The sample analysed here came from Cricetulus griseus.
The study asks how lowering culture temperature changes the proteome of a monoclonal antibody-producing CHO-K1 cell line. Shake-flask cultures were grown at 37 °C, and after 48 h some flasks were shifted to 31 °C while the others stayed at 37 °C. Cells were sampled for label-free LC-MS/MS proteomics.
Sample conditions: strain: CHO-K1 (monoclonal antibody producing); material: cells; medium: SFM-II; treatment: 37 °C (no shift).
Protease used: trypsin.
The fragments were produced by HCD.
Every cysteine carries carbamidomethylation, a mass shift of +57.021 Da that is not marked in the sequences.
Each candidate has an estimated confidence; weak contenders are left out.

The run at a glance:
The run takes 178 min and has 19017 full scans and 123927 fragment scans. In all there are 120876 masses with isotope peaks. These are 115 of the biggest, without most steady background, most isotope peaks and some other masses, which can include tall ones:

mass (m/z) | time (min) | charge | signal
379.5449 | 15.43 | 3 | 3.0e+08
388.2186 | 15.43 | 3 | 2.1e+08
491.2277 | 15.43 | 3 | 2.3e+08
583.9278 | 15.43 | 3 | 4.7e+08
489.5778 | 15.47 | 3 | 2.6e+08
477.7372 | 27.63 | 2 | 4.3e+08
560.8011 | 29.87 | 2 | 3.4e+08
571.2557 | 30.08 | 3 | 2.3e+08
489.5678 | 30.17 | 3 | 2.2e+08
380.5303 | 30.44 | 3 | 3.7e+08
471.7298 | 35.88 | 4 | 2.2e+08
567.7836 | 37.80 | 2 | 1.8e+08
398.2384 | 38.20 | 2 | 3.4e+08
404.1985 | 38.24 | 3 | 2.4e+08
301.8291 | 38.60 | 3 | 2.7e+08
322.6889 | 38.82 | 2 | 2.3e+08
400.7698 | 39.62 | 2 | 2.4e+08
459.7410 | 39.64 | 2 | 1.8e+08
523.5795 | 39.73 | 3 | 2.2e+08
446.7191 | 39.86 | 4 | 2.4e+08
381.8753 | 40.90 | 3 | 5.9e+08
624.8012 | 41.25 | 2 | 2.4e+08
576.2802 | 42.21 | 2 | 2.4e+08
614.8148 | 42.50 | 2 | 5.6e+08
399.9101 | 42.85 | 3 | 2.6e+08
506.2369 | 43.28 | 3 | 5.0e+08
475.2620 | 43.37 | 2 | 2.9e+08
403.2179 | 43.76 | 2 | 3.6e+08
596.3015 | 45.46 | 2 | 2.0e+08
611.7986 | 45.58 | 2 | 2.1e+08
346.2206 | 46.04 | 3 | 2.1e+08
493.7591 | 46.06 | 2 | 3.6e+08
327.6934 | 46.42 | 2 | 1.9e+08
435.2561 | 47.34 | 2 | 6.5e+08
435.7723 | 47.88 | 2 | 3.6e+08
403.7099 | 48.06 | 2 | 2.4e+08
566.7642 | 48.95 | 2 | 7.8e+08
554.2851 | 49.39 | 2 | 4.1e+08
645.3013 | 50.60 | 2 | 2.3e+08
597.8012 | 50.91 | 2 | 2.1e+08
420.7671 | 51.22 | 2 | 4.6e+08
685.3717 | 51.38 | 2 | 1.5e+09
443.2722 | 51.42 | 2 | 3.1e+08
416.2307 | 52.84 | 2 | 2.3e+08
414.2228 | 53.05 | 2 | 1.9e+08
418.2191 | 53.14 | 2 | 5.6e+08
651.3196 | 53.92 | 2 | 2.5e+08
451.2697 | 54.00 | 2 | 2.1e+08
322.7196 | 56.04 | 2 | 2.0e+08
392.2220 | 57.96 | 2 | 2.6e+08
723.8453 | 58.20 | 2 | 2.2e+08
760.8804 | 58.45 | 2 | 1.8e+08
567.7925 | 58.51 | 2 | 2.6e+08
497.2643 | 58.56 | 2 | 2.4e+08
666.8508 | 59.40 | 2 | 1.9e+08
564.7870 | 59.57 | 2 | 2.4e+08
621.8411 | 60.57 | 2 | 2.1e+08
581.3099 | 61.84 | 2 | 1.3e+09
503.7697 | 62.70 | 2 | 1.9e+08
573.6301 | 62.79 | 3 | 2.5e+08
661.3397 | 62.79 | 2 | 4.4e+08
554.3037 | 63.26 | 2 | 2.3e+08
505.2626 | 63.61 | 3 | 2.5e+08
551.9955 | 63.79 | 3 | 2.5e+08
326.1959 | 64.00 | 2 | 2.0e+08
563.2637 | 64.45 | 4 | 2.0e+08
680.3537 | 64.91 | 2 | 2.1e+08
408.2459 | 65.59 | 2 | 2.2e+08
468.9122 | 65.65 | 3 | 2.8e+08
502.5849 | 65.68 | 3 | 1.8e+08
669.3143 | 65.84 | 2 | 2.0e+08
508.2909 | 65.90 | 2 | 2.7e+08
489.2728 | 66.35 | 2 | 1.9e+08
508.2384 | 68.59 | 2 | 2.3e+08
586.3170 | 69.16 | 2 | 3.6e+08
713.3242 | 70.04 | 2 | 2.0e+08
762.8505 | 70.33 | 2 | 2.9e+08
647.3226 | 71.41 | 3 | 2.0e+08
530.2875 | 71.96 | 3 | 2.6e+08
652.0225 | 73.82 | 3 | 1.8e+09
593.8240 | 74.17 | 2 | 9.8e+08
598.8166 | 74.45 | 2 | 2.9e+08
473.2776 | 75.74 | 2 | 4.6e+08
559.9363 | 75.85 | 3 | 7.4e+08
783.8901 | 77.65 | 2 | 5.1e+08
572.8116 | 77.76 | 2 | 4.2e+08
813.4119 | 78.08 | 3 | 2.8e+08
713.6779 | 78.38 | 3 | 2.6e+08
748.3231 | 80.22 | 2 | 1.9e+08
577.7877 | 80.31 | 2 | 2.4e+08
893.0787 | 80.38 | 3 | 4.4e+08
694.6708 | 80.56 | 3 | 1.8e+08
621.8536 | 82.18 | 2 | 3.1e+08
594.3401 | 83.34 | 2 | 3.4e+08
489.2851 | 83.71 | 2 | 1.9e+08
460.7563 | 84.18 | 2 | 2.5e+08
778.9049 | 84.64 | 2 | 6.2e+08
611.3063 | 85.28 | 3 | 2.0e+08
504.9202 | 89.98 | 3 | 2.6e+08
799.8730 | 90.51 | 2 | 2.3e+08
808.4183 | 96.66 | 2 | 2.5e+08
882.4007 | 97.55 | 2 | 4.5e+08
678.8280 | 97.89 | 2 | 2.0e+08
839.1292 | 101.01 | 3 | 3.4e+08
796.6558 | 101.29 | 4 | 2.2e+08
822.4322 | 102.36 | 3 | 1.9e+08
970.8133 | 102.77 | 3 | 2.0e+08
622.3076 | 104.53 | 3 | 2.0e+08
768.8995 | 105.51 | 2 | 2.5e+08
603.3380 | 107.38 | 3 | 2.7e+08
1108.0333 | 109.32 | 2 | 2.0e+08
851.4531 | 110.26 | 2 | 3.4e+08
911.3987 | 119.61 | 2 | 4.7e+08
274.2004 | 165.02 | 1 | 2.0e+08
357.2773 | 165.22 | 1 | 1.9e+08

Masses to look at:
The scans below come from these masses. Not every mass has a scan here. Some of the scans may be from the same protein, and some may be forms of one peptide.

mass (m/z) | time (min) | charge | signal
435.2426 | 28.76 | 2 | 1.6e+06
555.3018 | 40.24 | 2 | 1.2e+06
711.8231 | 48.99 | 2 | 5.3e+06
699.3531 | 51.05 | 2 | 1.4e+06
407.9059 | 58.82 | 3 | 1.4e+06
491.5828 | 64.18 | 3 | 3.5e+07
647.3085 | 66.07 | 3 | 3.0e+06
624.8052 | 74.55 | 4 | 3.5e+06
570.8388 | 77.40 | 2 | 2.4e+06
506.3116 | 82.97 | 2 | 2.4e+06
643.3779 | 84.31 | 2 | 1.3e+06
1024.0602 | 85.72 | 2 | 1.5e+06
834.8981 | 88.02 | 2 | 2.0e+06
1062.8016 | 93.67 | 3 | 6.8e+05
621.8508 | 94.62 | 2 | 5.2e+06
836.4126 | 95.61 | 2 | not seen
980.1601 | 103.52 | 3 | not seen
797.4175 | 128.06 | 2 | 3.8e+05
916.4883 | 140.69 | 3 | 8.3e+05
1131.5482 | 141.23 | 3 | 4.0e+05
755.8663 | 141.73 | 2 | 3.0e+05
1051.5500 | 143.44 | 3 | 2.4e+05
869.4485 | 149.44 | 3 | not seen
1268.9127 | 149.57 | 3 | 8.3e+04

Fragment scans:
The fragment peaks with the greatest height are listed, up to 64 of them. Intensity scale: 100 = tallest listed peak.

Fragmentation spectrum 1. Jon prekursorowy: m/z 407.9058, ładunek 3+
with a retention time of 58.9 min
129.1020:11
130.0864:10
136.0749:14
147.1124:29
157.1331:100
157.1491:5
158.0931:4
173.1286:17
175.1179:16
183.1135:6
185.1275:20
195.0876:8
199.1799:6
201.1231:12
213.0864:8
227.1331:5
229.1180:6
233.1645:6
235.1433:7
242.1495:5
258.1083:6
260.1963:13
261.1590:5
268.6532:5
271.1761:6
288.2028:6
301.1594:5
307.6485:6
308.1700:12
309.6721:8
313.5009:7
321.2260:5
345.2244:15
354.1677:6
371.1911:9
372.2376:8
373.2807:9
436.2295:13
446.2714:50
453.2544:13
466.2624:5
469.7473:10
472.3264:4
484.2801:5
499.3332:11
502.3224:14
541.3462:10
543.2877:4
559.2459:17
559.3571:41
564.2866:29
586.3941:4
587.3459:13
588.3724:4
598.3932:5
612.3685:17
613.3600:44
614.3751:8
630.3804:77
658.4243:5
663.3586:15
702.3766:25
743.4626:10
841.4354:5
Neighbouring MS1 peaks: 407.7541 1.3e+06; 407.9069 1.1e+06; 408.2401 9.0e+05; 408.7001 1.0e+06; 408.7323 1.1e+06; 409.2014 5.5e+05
First choice: GHLQQVLTGLR 0.99
Fragment assignments:
mz,ion
158.09,y1-NH3
175.12,y1
195.09,b2
271.18,y2-NH3
288.20,y2
308.17,b3
345.22,y3
436.23,b4
446.27,y4
541.35,y5-H2O
559.36,y5
564.29,b5
658.42,y6
663.36,b6

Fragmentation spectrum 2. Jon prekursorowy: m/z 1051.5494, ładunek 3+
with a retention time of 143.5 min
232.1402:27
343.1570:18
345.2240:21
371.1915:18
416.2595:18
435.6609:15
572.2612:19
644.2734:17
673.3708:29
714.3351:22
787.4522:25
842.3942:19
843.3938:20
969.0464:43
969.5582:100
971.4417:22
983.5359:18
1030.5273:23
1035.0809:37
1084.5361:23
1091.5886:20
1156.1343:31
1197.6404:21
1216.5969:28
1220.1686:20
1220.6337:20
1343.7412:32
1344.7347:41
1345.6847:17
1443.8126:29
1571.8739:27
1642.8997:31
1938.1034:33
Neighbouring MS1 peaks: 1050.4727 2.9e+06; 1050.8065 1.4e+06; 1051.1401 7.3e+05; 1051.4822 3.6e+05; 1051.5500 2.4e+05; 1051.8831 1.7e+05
First choice: VLDDEAAQELMPVVAGAVFTLTAHLSQ(deam)AVR 0.80
Fragment assignments:
mz,ion
345.22,y3
572.26,b5
714.34,b7
842.39,b8
843.39,b8 M+1
969.56,y19^2
971.44,b9
983.54,y9
1035.08,y20^2
1084.54,b10
1156.13,y22^2
1220.17,y23^2
1344.73,y12
1443.81,y13
1571.87,y15
1642.90,y16
1938.10,y19

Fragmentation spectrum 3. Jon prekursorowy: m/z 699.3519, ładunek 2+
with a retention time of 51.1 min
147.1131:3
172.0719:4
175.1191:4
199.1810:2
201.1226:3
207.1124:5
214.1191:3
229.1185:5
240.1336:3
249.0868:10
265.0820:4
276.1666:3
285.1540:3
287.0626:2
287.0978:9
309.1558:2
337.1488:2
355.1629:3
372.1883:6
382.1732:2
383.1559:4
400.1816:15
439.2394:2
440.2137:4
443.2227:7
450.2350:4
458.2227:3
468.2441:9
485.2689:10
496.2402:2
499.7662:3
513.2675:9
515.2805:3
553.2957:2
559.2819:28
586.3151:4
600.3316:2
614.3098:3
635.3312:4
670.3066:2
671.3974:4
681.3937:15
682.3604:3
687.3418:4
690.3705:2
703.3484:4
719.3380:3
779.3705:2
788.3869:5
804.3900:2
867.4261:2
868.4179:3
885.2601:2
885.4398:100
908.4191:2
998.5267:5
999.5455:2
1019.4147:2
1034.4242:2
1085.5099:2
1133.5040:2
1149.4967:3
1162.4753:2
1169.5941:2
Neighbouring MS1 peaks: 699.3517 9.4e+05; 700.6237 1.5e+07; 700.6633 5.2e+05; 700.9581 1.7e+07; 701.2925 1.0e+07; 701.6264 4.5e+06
First choice: LDGNLPTQPGETR 0.99
Fragment assignments:
mz,ion
172.07,internal GN
175.12,y1
201.12,a2
229.12,b2
276.17,y2
285.15,internal GNL
287.10,internal DGN
372.19,a4
382.17,b4-H2O
383.16,b4-NH3
400.18,b4
443.22,y8^2
485.27,a5
496.24,b5-NH3
499.77,y9^2
513.27,b5
559.28,y5
687.34,y6
788.39,y7
867.43,y8-H2O
868.42,y8-NH3
885.44,y8
998.53,y9
1169.59,y11

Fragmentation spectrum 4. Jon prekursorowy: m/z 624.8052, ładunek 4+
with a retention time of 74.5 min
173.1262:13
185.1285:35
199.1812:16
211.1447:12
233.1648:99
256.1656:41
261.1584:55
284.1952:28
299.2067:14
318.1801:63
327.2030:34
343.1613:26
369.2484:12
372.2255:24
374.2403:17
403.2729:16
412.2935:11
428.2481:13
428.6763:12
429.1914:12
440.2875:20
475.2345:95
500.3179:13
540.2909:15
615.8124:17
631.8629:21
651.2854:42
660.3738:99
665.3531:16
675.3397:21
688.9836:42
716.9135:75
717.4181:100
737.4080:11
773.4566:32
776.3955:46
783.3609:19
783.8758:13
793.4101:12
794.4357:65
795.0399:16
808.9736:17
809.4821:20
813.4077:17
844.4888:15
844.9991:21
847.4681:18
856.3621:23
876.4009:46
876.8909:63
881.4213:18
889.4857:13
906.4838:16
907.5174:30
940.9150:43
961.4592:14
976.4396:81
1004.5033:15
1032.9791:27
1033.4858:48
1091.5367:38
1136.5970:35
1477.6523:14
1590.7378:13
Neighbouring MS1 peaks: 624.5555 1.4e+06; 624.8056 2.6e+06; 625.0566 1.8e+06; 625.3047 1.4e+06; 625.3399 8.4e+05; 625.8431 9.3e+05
First choice: IFGIIAEGEMHEAIKHEDPCAK via the M+1 peak 0.90
Fragment assignments:
mz,ion
233.16,a2
261.16,b2
284.20,internal GII
318.18,b3
428.68,y7^2
475.23,y4
651.29,y17^3
688.98,y18^3
783.36,y13^2
856.36,y7
876.40,y15^2
940.92,y16^2
976.44,y17^2
1032.98,y18^2
1033.49,y18^2 M+1

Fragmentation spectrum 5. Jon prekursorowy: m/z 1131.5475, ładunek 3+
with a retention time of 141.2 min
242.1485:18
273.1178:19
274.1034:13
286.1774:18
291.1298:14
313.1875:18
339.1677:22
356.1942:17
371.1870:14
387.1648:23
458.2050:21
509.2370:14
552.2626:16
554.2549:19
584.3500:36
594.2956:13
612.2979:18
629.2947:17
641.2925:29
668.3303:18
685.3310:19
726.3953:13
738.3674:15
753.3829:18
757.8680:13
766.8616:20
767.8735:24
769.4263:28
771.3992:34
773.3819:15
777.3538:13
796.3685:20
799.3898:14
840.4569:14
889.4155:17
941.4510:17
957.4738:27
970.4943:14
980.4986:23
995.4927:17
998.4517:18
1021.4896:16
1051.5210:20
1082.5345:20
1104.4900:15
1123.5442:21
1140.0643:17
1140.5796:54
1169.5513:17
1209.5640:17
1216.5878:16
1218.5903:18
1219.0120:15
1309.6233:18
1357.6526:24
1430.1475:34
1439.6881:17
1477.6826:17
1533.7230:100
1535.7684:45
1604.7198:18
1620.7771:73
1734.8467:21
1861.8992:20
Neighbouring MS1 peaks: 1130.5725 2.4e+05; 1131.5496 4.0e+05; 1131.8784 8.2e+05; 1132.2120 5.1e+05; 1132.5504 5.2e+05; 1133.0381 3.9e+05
First choice: QVQTSGGLWTECIAQLSPEQQAAIQELLNSA with a sodium ion in place of a proton (+21.982 Da) (unlocalised) 0.40
Fragment assignments:
mz,ion
273.12,y3-H2O
274.10,y3-NH3
291.13,y3
313.19,internal IAQ
339.17,b3-NH3
356.19,b3
554.25,internal PEQQA
641.29,b7-NH3
668.33,y6
753.38,b8-H2O
771.40,b8
796.37,y7
957.47,b9
980.50,y9
1051.52,y10
1169.55,b11-H2O
1533.72,y14
1620.78,y15
1861.90,y17

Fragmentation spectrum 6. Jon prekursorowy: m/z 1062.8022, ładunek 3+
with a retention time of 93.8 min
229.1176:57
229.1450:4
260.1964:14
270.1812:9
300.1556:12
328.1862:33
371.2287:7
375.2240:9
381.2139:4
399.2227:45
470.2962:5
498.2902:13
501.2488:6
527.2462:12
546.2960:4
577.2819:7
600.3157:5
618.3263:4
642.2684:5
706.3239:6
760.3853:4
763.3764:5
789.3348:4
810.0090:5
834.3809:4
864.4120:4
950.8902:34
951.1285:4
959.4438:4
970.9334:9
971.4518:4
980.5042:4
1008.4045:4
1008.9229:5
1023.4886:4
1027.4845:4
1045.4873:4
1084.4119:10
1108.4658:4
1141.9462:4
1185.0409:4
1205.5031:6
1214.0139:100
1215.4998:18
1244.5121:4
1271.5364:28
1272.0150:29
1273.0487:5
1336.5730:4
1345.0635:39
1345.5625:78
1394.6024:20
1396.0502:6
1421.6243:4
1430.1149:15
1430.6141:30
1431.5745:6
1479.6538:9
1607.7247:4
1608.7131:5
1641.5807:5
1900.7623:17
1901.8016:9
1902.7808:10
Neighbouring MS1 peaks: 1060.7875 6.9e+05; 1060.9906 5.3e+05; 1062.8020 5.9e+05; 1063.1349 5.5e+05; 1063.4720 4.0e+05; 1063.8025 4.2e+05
First choice: VEVAVFDPNSLDPNRCESCYGAESDDIK 0.99
Fragment assignments:
mz,ion
229.12,b2
260.20,y2
270.18,internal VAV
300.16,internal EVA
328.19,b3
371.23,a4
375.22,y3
381.21,b4-H2O
399.22,b4
470.30,a5
498.29,b5
527.25,internal PNSLD
577.28,y5
706.32,y6
760.39,b7
834.38,y8
950.89,y16^2
1008.40,y17^2
1108.47,y19^2
1214.01,y21^2
1244.51,y11
1271.54,y22^2
1345.06,y23^2
1345.56,y23^2 M+1
1394.60,y24^2
1430.11,y25^2
1430.61,y25^2 M+1
1479.65,y26^2
1900.76,y16

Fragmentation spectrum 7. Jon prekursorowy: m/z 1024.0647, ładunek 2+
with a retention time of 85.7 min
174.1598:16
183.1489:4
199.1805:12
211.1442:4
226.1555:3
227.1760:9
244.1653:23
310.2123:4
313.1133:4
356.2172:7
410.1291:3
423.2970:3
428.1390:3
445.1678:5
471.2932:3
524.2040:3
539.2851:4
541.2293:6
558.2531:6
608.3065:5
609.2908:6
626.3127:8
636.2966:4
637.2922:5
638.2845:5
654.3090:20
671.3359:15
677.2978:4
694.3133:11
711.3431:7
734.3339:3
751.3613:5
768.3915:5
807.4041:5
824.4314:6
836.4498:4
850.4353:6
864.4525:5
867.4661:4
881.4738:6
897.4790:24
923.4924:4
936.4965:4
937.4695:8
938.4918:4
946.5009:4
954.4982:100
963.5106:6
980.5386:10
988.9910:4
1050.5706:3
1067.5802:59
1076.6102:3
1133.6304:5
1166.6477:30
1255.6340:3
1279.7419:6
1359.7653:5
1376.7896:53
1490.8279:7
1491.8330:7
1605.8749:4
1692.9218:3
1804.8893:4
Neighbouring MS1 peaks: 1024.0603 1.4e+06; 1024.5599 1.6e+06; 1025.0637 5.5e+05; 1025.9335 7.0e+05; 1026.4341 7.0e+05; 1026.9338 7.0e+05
First choice: LIESNNPIVLGPNNTNLPK 0.99
Fragment assignments:
mz,ion
183.15,internal PI-CO
199.18,a2
211.14,internal PI
226.16,y2-H2O
227.18,b2
244.17,y2
310.21,internal PIV
356.22,b3
423.30,internal PIVL
445.17,internal ESNN
471.29,y4
539.29,b5-H2O
654.31,b6-NH3
671.34,b6
751.36,b7-NH3
768.39,b7
864.45,b8-NH3
881.47,b8
897.48,y8
936.50,y9-H2O
937.47,y9-NH3
954.50,y9
963.51,b9-NH3
980.54,b9
1050.57,y10-NH3
1067.58,y10
1076.61,b10-NH3
1133.63,b11-NH3
1166.65,y11
1279.74,y12
1359.77,y13-NH3
1376.79,y13
1490.83,y14
1491.83,y14 M+1

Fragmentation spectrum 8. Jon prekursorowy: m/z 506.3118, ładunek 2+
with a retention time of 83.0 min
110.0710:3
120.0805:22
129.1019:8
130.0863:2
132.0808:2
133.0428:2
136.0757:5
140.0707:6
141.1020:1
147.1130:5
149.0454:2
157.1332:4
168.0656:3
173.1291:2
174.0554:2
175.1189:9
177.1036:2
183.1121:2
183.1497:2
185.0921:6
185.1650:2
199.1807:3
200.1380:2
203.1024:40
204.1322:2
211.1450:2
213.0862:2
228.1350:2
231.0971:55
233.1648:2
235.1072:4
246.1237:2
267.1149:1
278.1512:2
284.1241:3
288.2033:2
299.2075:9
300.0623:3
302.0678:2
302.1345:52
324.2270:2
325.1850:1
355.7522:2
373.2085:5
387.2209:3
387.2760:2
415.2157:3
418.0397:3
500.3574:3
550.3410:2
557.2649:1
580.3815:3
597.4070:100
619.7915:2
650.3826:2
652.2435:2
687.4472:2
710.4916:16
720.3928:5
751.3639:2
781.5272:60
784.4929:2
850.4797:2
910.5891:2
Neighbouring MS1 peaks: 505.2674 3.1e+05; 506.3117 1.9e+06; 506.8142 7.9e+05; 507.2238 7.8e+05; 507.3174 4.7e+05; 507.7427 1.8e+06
First choice: TEALPLLVR 0.99
Fragment assignments:
mz,ion
175.12,y1
183.15,internal LP-CO
203.10,a2
211.15,internal LP
213.09,b2-H2O
231.10,b2
284.12,b3-H2O
299.21,y5^2
302.13,b3
324.23,internal LPL
355.75,y6^2
387.22,a4
387.28,y3
415.22,b4
500.36,y4
580.38,y5-NH3
597.41,y5
710.49,y6
781.53,y7

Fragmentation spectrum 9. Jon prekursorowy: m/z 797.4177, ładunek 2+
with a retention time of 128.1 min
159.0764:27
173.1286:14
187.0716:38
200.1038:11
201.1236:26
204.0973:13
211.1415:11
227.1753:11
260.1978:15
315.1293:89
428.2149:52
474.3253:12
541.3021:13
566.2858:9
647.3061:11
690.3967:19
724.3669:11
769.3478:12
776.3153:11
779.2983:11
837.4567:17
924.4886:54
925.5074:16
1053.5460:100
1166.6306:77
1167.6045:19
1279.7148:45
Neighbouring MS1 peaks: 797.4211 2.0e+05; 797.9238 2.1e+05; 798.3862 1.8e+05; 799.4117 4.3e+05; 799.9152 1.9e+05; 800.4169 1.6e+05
First choice: DAQLLESFSETLLK 0.99
Fragment assignments:
mz,ion
159.08,a2
187.07,b2
200.10,internal AQ
227.18,internal LL
260.20,y2
315.13,b3
428.21,b4
474.33,y4
541.30,b5
690.40,y6
837.46,y7
924.49,y8
1053.55,y9
1166.63,y10
1279.71,y11

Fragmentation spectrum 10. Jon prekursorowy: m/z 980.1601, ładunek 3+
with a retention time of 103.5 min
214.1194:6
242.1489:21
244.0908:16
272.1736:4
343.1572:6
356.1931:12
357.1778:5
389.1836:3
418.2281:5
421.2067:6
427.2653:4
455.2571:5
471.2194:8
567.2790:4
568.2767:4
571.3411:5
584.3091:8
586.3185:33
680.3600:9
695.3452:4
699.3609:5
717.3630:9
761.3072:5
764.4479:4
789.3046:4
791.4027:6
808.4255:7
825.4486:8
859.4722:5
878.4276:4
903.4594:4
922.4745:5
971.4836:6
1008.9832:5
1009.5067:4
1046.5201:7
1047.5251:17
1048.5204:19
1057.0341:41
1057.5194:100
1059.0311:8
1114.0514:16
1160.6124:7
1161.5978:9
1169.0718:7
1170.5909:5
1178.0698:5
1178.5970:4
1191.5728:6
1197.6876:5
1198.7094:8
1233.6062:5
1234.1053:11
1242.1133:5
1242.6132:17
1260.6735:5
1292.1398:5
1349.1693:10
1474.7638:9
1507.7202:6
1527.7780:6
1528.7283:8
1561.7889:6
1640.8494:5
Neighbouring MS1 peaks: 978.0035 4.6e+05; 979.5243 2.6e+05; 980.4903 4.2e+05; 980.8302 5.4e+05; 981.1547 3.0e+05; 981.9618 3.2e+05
First choice: LQNVEQLPPDEIKELCQ(deam)SVMPAGVDK 0.70
Fragment assignments:
mz,ion
214.12,internal NV
242.15,b2
356.19,b3
357.18,internal VEQ
418.23,y4
427.27,a4
455.26,b4
471.22,internal QNVE
567.28,b5-NH3
584.31,b5
586.32,y6
680.36,internal PPDEIK
695.35,b6-NH3
699.36,y7-H2O
717.36,y7
808.43,b7-NH3
825.45,b7
903.46,y9
1008.98,y18^2
1009.51,b17-H2O^2
1048.52,y19-H2O^2
1057.52,y19^2
1114.05,y20^2
1169.07,y21-H2O^2
1178.07,y21^2
1233.61,y22-H2O^2
1234.11,y22-NH3^2
1242.61,y22^2
1292.14,y23^2
1349.17,y24^2

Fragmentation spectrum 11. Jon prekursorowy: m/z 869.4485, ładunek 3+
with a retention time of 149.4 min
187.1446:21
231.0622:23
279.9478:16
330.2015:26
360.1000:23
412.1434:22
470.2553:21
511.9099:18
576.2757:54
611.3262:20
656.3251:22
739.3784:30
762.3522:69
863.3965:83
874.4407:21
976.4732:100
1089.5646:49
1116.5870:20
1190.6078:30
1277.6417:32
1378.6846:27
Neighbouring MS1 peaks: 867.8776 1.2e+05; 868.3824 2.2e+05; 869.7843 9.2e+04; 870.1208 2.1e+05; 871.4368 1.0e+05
First choice: EQDGLIAFLQLTSTIITWSENAR 0.90
Fragment assignments:
mz,ion
412.14,b4-H2O
576.28,y5
656.33,b6
762.35,y6
863.40,y7
874.44,b8
976.47,y8
1089.56,y9
1190.61,y10
1277.64,y11
1378.68,y12

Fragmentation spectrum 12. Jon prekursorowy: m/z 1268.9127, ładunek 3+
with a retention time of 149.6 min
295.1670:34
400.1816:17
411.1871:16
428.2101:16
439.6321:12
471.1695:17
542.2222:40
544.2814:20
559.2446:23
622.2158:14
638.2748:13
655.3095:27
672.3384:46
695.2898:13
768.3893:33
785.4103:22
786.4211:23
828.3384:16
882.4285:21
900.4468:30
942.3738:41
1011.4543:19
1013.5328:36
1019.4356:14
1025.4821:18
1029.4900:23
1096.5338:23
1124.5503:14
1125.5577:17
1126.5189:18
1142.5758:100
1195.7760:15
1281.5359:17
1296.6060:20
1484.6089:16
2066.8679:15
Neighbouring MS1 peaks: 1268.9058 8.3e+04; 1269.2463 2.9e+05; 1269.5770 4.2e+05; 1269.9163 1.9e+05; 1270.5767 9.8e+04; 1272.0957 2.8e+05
First choice: QALDMILDLEPDEELEDNPNQSDLIEQAAEMLY 0.90
Fragment assignments:
mz,ion
295.17,y2
400.18,internal EQAA
411.19,b4-NH3
428.21,b4
471.17,internal EPDE
542.22,b5-NH3
559.24,b5
655.31,b6-NH3
672.34,b6
768.39,b7-NH3
785.41,b7
882.43,b8-H2O
900.45,b8
1013.53,b9
1124.55,b10-H2O
1125.56,b10-NH3
1142.58,b10

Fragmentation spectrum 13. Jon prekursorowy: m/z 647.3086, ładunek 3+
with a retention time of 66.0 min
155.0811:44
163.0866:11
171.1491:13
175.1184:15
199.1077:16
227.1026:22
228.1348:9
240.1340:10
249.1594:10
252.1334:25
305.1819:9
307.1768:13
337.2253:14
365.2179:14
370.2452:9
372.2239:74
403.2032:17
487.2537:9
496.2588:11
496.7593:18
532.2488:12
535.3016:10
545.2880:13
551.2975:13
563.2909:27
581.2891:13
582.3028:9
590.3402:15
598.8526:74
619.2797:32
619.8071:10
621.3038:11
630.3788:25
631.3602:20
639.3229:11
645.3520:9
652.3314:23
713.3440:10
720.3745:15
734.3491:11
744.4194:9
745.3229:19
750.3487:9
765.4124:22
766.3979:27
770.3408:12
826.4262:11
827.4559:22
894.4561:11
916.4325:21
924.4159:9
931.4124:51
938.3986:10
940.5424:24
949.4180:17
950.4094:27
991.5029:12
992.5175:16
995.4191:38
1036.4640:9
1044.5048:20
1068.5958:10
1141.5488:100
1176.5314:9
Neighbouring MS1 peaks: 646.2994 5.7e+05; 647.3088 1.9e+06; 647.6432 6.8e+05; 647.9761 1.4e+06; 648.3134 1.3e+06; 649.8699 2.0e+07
First choice: YLYHGNSNPELAFESAK 0.90
Fragment assignments:
mz,ion
249.16,a2
305.18,y3
487.25,y9-H2O^2
496.26,y9^2
581.29,y5
652.33,y6
765.41,y7
894.46,y8
931.41,b8-H2O
949.42,b8
991.50,y9
Further peaks fit a co-eluting peptide: VVKDFMVQGGDFSEGNGR, charge 3, m/z 647.97; its peaks: y1 175.12, y4 403.20, y5 532.25, y6 619.28, b6 720.37, y9 938.40, y10 995.42

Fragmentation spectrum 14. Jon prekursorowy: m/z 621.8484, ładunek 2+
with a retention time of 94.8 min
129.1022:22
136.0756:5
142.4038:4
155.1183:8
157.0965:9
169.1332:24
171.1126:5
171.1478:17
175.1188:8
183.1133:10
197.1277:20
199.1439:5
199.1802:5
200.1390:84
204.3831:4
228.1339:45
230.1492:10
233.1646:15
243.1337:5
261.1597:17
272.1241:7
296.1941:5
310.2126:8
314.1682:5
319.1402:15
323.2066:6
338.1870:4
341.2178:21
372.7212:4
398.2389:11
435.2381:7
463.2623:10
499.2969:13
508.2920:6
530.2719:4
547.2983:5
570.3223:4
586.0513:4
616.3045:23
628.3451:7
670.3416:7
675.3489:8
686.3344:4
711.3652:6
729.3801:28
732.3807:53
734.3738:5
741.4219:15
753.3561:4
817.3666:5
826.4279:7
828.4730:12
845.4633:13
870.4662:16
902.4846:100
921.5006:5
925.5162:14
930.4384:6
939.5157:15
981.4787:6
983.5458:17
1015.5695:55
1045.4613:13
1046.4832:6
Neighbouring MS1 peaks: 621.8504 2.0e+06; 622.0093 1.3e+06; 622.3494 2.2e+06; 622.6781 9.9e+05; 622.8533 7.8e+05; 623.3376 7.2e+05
First choice: NLLGLGQQMLR 0.99
Fragment assignments:
mz,ion
171.11,internal LG
175.12,y1
200.14,a2
228.13,b2
323.21,b3-H2O
338.19,y5^2
341.22,b3
398.24,b4
508.29,y9^2
530.27,y4-NH3
547.30,y4
732.38,y6
845.46,y7
902.48,y8
1015.57,y9

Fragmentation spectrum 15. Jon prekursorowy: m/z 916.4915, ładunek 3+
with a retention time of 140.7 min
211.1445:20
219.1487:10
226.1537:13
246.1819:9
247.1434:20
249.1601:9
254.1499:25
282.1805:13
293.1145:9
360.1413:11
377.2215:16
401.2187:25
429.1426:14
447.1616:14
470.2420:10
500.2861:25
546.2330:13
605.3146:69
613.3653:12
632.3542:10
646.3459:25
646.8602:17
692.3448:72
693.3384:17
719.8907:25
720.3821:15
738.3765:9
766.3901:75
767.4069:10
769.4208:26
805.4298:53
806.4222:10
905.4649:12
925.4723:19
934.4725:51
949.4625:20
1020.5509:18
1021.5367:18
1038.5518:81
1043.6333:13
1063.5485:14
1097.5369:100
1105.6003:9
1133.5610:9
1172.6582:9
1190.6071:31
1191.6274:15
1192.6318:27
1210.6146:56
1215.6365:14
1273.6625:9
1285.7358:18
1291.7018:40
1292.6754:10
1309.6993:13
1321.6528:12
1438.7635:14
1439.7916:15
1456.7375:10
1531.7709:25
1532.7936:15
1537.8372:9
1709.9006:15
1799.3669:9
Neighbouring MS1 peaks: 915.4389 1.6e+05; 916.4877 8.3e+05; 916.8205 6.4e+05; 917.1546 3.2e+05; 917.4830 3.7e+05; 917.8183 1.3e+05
First choice: VANGLLGDQGLPGVFVLYELSPMMVK 0.90
Fragment assignments:
mz,ion
211.14,internal LP
219.15,internal VF-CO
246.18,y2
247.14,internal VF
254.15,internal PGV
293.11,internal YE
360.14,internal PMM
377.22,y3
401.22,internal PGVF
500.29,internal PGVFV
605.31,y5
646.35,y11-H2O^2
692.34,y6
805.43,y7
925.47,b10
934.47,y8
1020.55,b11-H2O
1021.54,b11-NH3
1038.55,b11
1097.54,y9
1192.63,b13
1210.61,y10
1291.70,b14
1309.70,y11
1438.76,b15
1537.84,b16
1709.90,y15

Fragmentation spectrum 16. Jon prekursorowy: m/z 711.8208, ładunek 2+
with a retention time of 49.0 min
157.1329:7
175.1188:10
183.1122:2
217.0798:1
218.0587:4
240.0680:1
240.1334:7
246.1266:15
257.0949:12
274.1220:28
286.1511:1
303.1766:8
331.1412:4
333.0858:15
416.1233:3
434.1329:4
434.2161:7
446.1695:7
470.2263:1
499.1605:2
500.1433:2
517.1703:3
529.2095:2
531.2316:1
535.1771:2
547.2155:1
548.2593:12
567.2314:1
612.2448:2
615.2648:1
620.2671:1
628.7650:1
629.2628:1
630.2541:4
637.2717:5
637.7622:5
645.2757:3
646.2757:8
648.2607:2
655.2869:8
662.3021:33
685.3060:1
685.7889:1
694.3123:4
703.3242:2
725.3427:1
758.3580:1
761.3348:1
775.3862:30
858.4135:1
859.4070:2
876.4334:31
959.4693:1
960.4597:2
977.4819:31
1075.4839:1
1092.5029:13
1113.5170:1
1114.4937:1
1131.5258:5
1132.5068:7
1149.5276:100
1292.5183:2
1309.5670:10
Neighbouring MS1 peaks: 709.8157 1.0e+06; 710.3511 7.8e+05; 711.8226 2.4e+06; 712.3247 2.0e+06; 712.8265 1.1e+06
First choice: LCGDTTLNNMQR 0.90
Fragment assignments:
mz,ion
175.12,y1
217.08,internal DT
218.06,internal CG
246.13,a2
274.12,b2
286.15,y2-NH3
303.18,y2
331.14,b3
333.09,internal CGD
434.13,internal CGDT
434.22,y3
446.17,b4
529.21,b5-H2O
531.23,y4-NH3
547.22,b5
548.26,y4
620.27,a6
630.25,b6-H2O
645.28,y5-NH3
646.28,y11-H2O^2
648.26,b6
655.29,y11^2
662.30,y5
758.36,y6-NH3
775.39,y6
858.41,y7-H2O
859.41,y7-NH3
876.43,y7
959.47,y8-H2O
960.46,y8-NH3
977.48,y8
1075.48,y9-NH3
1092.50,y9
1131.53,y10-H2O
1132.51,y10-NH3
1149.53,y10
1292.52,y11-NH3
1309.57,y11

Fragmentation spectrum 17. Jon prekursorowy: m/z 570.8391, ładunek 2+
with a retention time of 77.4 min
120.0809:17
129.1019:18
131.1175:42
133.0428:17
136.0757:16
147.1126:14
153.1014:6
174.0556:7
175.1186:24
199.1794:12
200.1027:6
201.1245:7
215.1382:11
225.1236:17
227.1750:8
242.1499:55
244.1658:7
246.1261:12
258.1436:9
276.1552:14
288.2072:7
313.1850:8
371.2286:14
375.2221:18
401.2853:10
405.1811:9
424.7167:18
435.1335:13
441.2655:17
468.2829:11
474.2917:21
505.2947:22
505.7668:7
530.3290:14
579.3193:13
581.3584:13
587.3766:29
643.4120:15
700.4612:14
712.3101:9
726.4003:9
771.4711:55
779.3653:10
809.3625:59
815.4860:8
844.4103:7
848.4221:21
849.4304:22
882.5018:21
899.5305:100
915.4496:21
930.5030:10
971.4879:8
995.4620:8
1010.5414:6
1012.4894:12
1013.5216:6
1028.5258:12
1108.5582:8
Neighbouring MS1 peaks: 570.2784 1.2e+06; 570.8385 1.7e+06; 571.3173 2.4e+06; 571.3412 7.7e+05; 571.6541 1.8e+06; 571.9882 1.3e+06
First choice: LQQGALELLR 0.99
Fragment assignments:
mz,ion
175.12,y1
225.12,b2-NH3
242.15,b2
401.29,y3
441.27,y8-H2O^2
505.29,y9-H2O^2
530.33,y4
643.41,y5
771.47,y7
882.50,y8-NH3
899.53,y8
Further peaks fit a co-eluting peptide: KLEPISNDDLLVVEK, charge 3, m/z 571.32; its peaks: y1 147.11, y2 276.16, b3 371.23, y3 375.22, b4 468.28, y4 474.29, y5 587.38, y6 700.46, y7 815.49, b9 1012.49

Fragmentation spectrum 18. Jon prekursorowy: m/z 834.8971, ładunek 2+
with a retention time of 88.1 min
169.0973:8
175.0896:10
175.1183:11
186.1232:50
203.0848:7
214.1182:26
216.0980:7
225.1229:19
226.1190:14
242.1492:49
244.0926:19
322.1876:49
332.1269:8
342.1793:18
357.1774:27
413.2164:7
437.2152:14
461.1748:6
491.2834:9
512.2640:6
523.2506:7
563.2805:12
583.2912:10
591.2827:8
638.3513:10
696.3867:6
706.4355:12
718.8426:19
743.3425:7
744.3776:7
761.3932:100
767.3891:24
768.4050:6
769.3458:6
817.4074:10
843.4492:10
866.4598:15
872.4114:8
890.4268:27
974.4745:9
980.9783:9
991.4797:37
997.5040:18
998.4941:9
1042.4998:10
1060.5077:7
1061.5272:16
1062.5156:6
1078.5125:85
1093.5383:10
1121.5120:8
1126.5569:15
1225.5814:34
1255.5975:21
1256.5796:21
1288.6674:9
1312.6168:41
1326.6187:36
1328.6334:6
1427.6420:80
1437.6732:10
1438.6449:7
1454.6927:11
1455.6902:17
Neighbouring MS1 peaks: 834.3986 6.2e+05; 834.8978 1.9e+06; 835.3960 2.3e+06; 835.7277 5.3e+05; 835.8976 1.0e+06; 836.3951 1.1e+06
First choice: LQDSFSTEPNLDFR 0.99
Fragment assignments:
mz,ion
175.12,y1
216.10,internal QD-CO
225.12,b2-NH3
242.15,b2
244.09,internal QD
322.19,y2
357.18,b3
437.22,y3
563.28,a5
591.28,b5
744.38,y6-NH3
761.39,y6
769.35,y13-H2O^2
872.41,y7-H2O
890.43,y7
991.48,y8
1060.51,y9-H2O
1078.51,y9
1225.58,y10
1312.62,y11
1427.64,y12
Further peaks fit a co-eluting peptide: NVQAEEMVEFSSGLK, charge 2, m/z 834.40; its peaks: b2 214.12, b3 342.18, b4 413.22, y5 491.28, y6 638.35, y7 767.39, y8 866.46, y9 997.50, y12 1326.62

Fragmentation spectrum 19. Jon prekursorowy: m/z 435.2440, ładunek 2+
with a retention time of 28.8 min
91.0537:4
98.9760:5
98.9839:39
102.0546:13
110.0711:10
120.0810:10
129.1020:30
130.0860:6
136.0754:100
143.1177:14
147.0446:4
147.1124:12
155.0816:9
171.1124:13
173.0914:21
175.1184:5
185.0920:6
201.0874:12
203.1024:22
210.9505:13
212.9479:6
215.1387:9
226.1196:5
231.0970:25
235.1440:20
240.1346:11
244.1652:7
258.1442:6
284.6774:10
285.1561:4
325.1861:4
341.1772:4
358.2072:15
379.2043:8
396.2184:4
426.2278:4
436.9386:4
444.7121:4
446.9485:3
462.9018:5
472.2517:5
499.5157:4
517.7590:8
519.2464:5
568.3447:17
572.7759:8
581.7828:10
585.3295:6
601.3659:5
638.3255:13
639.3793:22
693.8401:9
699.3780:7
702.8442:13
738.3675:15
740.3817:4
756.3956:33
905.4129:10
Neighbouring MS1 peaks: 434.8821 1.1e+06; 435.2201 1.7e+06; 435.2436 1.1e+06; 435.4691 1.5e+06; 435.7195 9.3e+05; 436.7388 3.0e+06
First choice: VANLNNPK 0.90
Fragment assignments:
mz,ion
129.10,y1-H2O
130.09,y1-NH3
143.12,a2
147.11,y1
171.11,b2
244.17,y2
285.16,b3
341.18,y3-NH3
358.21,y3
472.25,y4
585.33,y5
699.38,y6

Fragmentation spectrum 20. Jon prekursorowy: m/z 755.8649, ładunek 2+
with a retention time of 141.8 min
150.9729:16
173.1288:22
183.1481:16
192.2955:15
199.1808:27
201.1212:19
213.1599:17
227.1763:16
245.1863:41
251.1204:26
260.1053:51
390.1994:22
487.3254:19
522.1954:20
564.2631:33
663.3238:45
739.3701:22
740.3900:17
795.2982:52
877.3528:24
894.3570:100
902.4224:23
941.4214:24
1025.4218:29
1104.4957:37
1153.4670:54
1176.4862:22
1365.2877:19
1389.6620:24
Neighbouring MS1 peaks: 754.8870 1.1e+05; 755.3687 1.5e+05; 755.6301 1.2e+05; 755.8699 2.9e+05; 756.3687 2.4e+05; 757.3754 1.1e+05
First choice: FMQDASDVMQLLL 0.99
Fragment assignments:
mz,ion
227.18,y2-H2O
245.19,y2
251.12,a2
260.11,internal MQ
522.20,b4
795.30,b7
877.35,b8-NH3
894.36,b8
1025.42,b9
1153.47,b10

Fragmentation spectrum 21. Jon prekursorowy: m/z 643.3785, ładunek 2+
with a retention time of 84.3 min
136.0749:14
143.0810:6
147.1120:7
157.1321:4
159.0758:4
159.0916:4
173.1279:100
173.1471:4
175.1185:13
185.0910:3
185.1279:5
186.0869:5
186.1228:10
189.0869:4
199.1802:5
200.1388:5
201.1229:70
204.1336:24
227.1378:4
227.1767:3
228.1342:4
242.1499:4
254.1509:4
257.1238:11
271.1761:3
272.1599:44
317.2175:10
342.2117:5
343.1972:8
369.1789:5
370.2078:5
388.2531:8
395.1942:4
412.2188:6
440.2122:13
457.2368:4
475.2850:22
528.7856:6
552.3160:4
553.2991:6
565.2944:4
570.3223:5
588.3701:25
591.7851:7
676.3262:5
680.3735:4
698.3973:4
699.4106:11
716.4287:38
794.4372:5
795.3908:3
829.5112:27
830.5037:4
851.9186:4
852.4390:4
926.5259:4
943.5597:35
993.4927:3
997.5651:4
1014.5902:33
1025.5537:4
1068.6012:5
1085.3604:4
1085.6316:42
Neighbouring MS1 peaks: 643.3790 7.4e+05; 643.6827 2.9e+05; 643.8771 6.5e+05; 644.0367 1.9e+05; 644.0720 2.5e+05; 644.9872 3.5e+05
First choice: SLAANLQLSALGK 0.99
Fragment assignments:
mz,ion
143.08,internal AA
147.11,y1
157.13,internal LA-CO
159.08,internal SA
173.13,a2
185.13,internal LA
186.09,internal AN
186.12,y2-H2O
200.14,internal NL-CO
201.12,b2
204.13,y2
228.13,internal NL
242.15,internal LQ
254.15,b3-H2O
257.12,internal AAN
272.16,b3
317.22,y3
343.20,b4
370.21,internal LAAN
388.25,y4
440.21,b5-NH3
457.24,b5
475.29,y5
552.32,b6-H2O
553.30,b6-NH3
570.32,b6
588.37,y6
680.37,b7-H2O
716.43,y7
794.44,b8-NH3
829.51,y8
926.53,y9-NH3
943.56,y9
997.57,y10-NH3
1014.59,y10
1068.60,y11-NH3
1085.63,y11

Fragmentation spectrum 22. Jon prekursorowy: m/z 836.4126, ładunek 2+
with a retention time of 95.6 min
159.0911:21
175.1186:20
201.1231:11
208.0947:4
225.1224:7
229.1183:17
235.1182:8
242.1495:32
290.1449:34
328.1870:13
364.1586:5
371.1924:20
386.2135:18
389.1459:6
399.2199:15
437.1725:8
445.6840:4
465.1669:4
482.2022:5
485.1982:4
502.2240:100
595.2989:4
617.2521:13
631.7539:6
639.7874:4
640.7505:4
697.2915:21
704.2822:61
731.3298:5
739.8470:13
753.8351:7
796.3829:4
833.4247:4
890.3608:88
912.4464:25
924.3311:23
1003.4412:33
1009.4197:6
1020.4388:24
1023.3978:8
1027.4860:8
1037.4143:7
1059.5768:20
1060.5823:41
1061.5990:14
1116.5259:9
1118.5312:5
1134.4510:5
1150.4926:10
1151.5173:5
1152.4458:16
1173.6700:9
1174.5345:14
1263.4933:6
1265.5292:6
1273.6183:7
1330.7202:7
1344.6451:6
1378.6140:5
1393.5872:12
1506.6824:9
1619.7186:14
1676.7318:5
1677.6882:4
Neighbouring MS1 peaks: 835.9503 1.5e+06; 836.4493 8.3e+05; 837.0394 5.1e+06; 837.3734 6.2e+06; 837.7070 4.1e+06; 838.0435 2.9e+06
Relative to scan 6, the neutral mass is about 1514.57 Da lighter. Shared peaks include that scan's b2, b3 and b4.
First choice: VEVAVFDPNSLDPNR 0.90
Fragment assignments:
mz,ion
175.12,y1
201.12,a2
229.12,b2
328.19,b3
386.21,y3
399.22,b4
912.45,y8
1027.49,y9
1174.53,y10
1273.62,y11
1344.65,y12
Further peaks fit a co-eluting peptide: LQEVPHEGPMCDLLWSDPDDR, charge 3, m/z 837.04; its peaks: b2 242.15, y2 290.14, b3 371.19, y4 502.22, y5 617.25, y6 704.28, y7 890.36, y8 1003.44, y9 1116.53, b10 1118.53, b12 1393.59

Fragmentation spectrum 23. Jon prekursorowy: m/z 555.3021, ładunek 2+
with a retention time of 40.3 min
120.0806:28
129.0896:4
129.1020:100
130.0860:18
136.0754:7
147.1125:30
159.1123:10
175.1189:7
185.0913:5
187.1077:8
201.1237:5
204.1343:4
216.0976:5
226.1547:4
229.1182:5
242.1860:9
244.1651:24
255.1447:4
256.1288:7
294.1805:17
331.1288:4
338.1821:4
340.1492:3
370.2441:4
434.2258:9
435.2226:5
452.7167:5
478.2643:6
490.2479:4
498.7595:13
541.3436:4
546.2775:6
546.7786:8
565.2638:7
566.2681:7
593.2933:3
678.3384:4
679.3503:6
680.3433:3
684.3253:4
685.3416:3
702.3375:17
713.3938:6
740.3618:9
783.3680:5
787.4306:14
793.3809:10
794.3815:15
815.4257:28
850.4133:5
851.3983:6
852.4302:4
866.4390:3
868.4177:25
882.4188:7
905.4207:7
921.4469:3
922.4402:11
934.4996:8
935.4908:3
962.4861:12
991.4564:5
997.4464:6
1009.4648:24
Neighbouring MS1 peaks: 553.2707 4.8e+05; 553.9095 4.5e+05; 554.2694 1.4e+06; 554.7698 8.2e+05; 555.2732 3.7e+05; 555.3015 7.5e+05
First choice: LKQFDAYPK 0.99
Fragment assignments:
mz,ion
120.08,imm F
129.10,y1-H2O
130.09,y1-NH3
136.08,imm Y
147.11,y1
226.15,y2-H2O
242.19,b2
244.17,y2
370.24,b3
478.26,y4
490.25,y8-NH3^2
498.76,y8^2
593.29,y5
740.36,y6
850.41,y7-H2O
851.40,y7-NH3
866.44,b7
868.42,y7

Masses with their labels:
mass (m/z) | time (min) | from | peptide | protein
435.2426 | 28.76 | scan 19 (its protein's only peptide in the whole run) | VANLNNPK | Transcription elongation factor A N-terminal and central domain-containing protein (G3I187) (rests on one peptide)
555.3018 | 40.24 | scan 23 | LKQFDAYPK | Ergic3
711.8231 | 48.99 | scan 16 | LCGDTTLNNMQR | Ipo5
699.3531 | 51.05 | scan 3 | LDGNLPTQPGETR | Tbcd
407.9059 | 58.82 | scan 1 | GHLQQVLTGLR | Tbcd
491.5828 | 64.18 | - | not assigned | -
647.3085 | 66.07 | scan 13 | YLYHGNSNPELAFESAK | Nuclear pore complex protein Nup205 (G3HA69)
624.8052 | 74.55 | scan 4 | IFGIIAEGEMHEAIKHEDPCAK via the M+1 peak | Ipo5
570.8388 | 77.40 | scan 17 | LQQGALELLR | Nuclear pore complex protein Nup205 (G3HA69)
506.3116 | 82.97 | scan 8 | TEALPLLVR | Ipo5
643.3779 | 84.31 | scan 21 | SLAANLQLSALGK | Tbcd
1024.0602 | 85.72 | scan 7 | LIESNNPIVLGPNNTNLPK | Ipo5
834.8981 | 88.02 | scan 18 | LQDSFSTEPNLDFR | Nuclear pore complex protein Nup205 (G3HA69)
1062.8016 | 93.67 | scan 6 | VEVAVFDPNSLDPNRCESCYGAESDDIK | Ergic3
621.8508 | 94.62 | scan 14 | NLLGLGQQMLR | Slc7a1
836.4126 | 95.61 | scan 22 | VEVAVFDPNSLDPNR | Ergic3
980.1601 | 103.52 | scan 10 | LQNVEQLPPDEIKELCQ(deam)SVMPAGVDK (uncertain) | Nuclear pore complex protein Nup205 (G3HA69), if the peptide is right
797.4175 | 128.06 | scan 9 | DAQLLESFSETLLK | Tbcd
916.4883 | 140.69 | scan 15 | VANGLLGDQGLPGVFVLYELSPMMVK | Ergic3
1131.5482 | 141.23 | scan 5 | QVQTSGGLWTECIAQLSPEQQAAIQELLNSA and a sodium ion in place of a proton (+21.982 Da), position not fixed by the fragments (only a guess) | Ipo5, if the peptide is right
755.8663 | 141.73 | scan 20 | FMQDASDVMQLLL | Ipo5
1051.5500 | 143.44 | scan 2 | VLDDEAAQELMPVVAGAVFTLTAHLSQ(deam)AVR (uncertain) | Nuclear pore complex protein Nup205 (G3HA69), if the peptide is right
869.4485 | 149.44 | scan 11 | EQDGLIAFLQLTSTIITWSENAR | Nuclear pore complex protein Nup205 (G3HA69)
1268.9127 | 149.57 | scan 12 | QALDMILDLEPDEELEDNPNQSDLIEQAAEMLY | Csnk2b

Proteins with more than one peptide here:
- Scans 1, 3, 9 and 21: 4 peptides of Tubulin-specific chaperone D (Tbcd, A0A9J7GD53). These scans cover residues 179-191, 333-345, 800-810 and 1027-1040 of its 1205 residues.
- Scans 4, 7, 8, 16 and 20: 5 peptides of Importin-5 (Ipo5, A0A9J7F3T2). These scans cover residues 237-248, 545-557, 917-925 and 991-1031 of its 1069 residues. Scan 5 may belong here too.
- Scans 6, 15, 22 and 23: 4 peptides of Endoplasmic reticulum-Golgi intermediate compartment protein (Ergic3, G3HAQ9). These scans cover residues 7-15, 127-154 and 308-333 of its 383 residues.
- Scans 11, 13, 17 and 18: 4 peptides of Nuclear pore complex protein Nup205 (I79_007312, G3HA69). These scans cover residues 553-575, 862-878, 1526-1535 and 1896-1909 of its 1972 residues. Scans 2 and 10 may belong here too.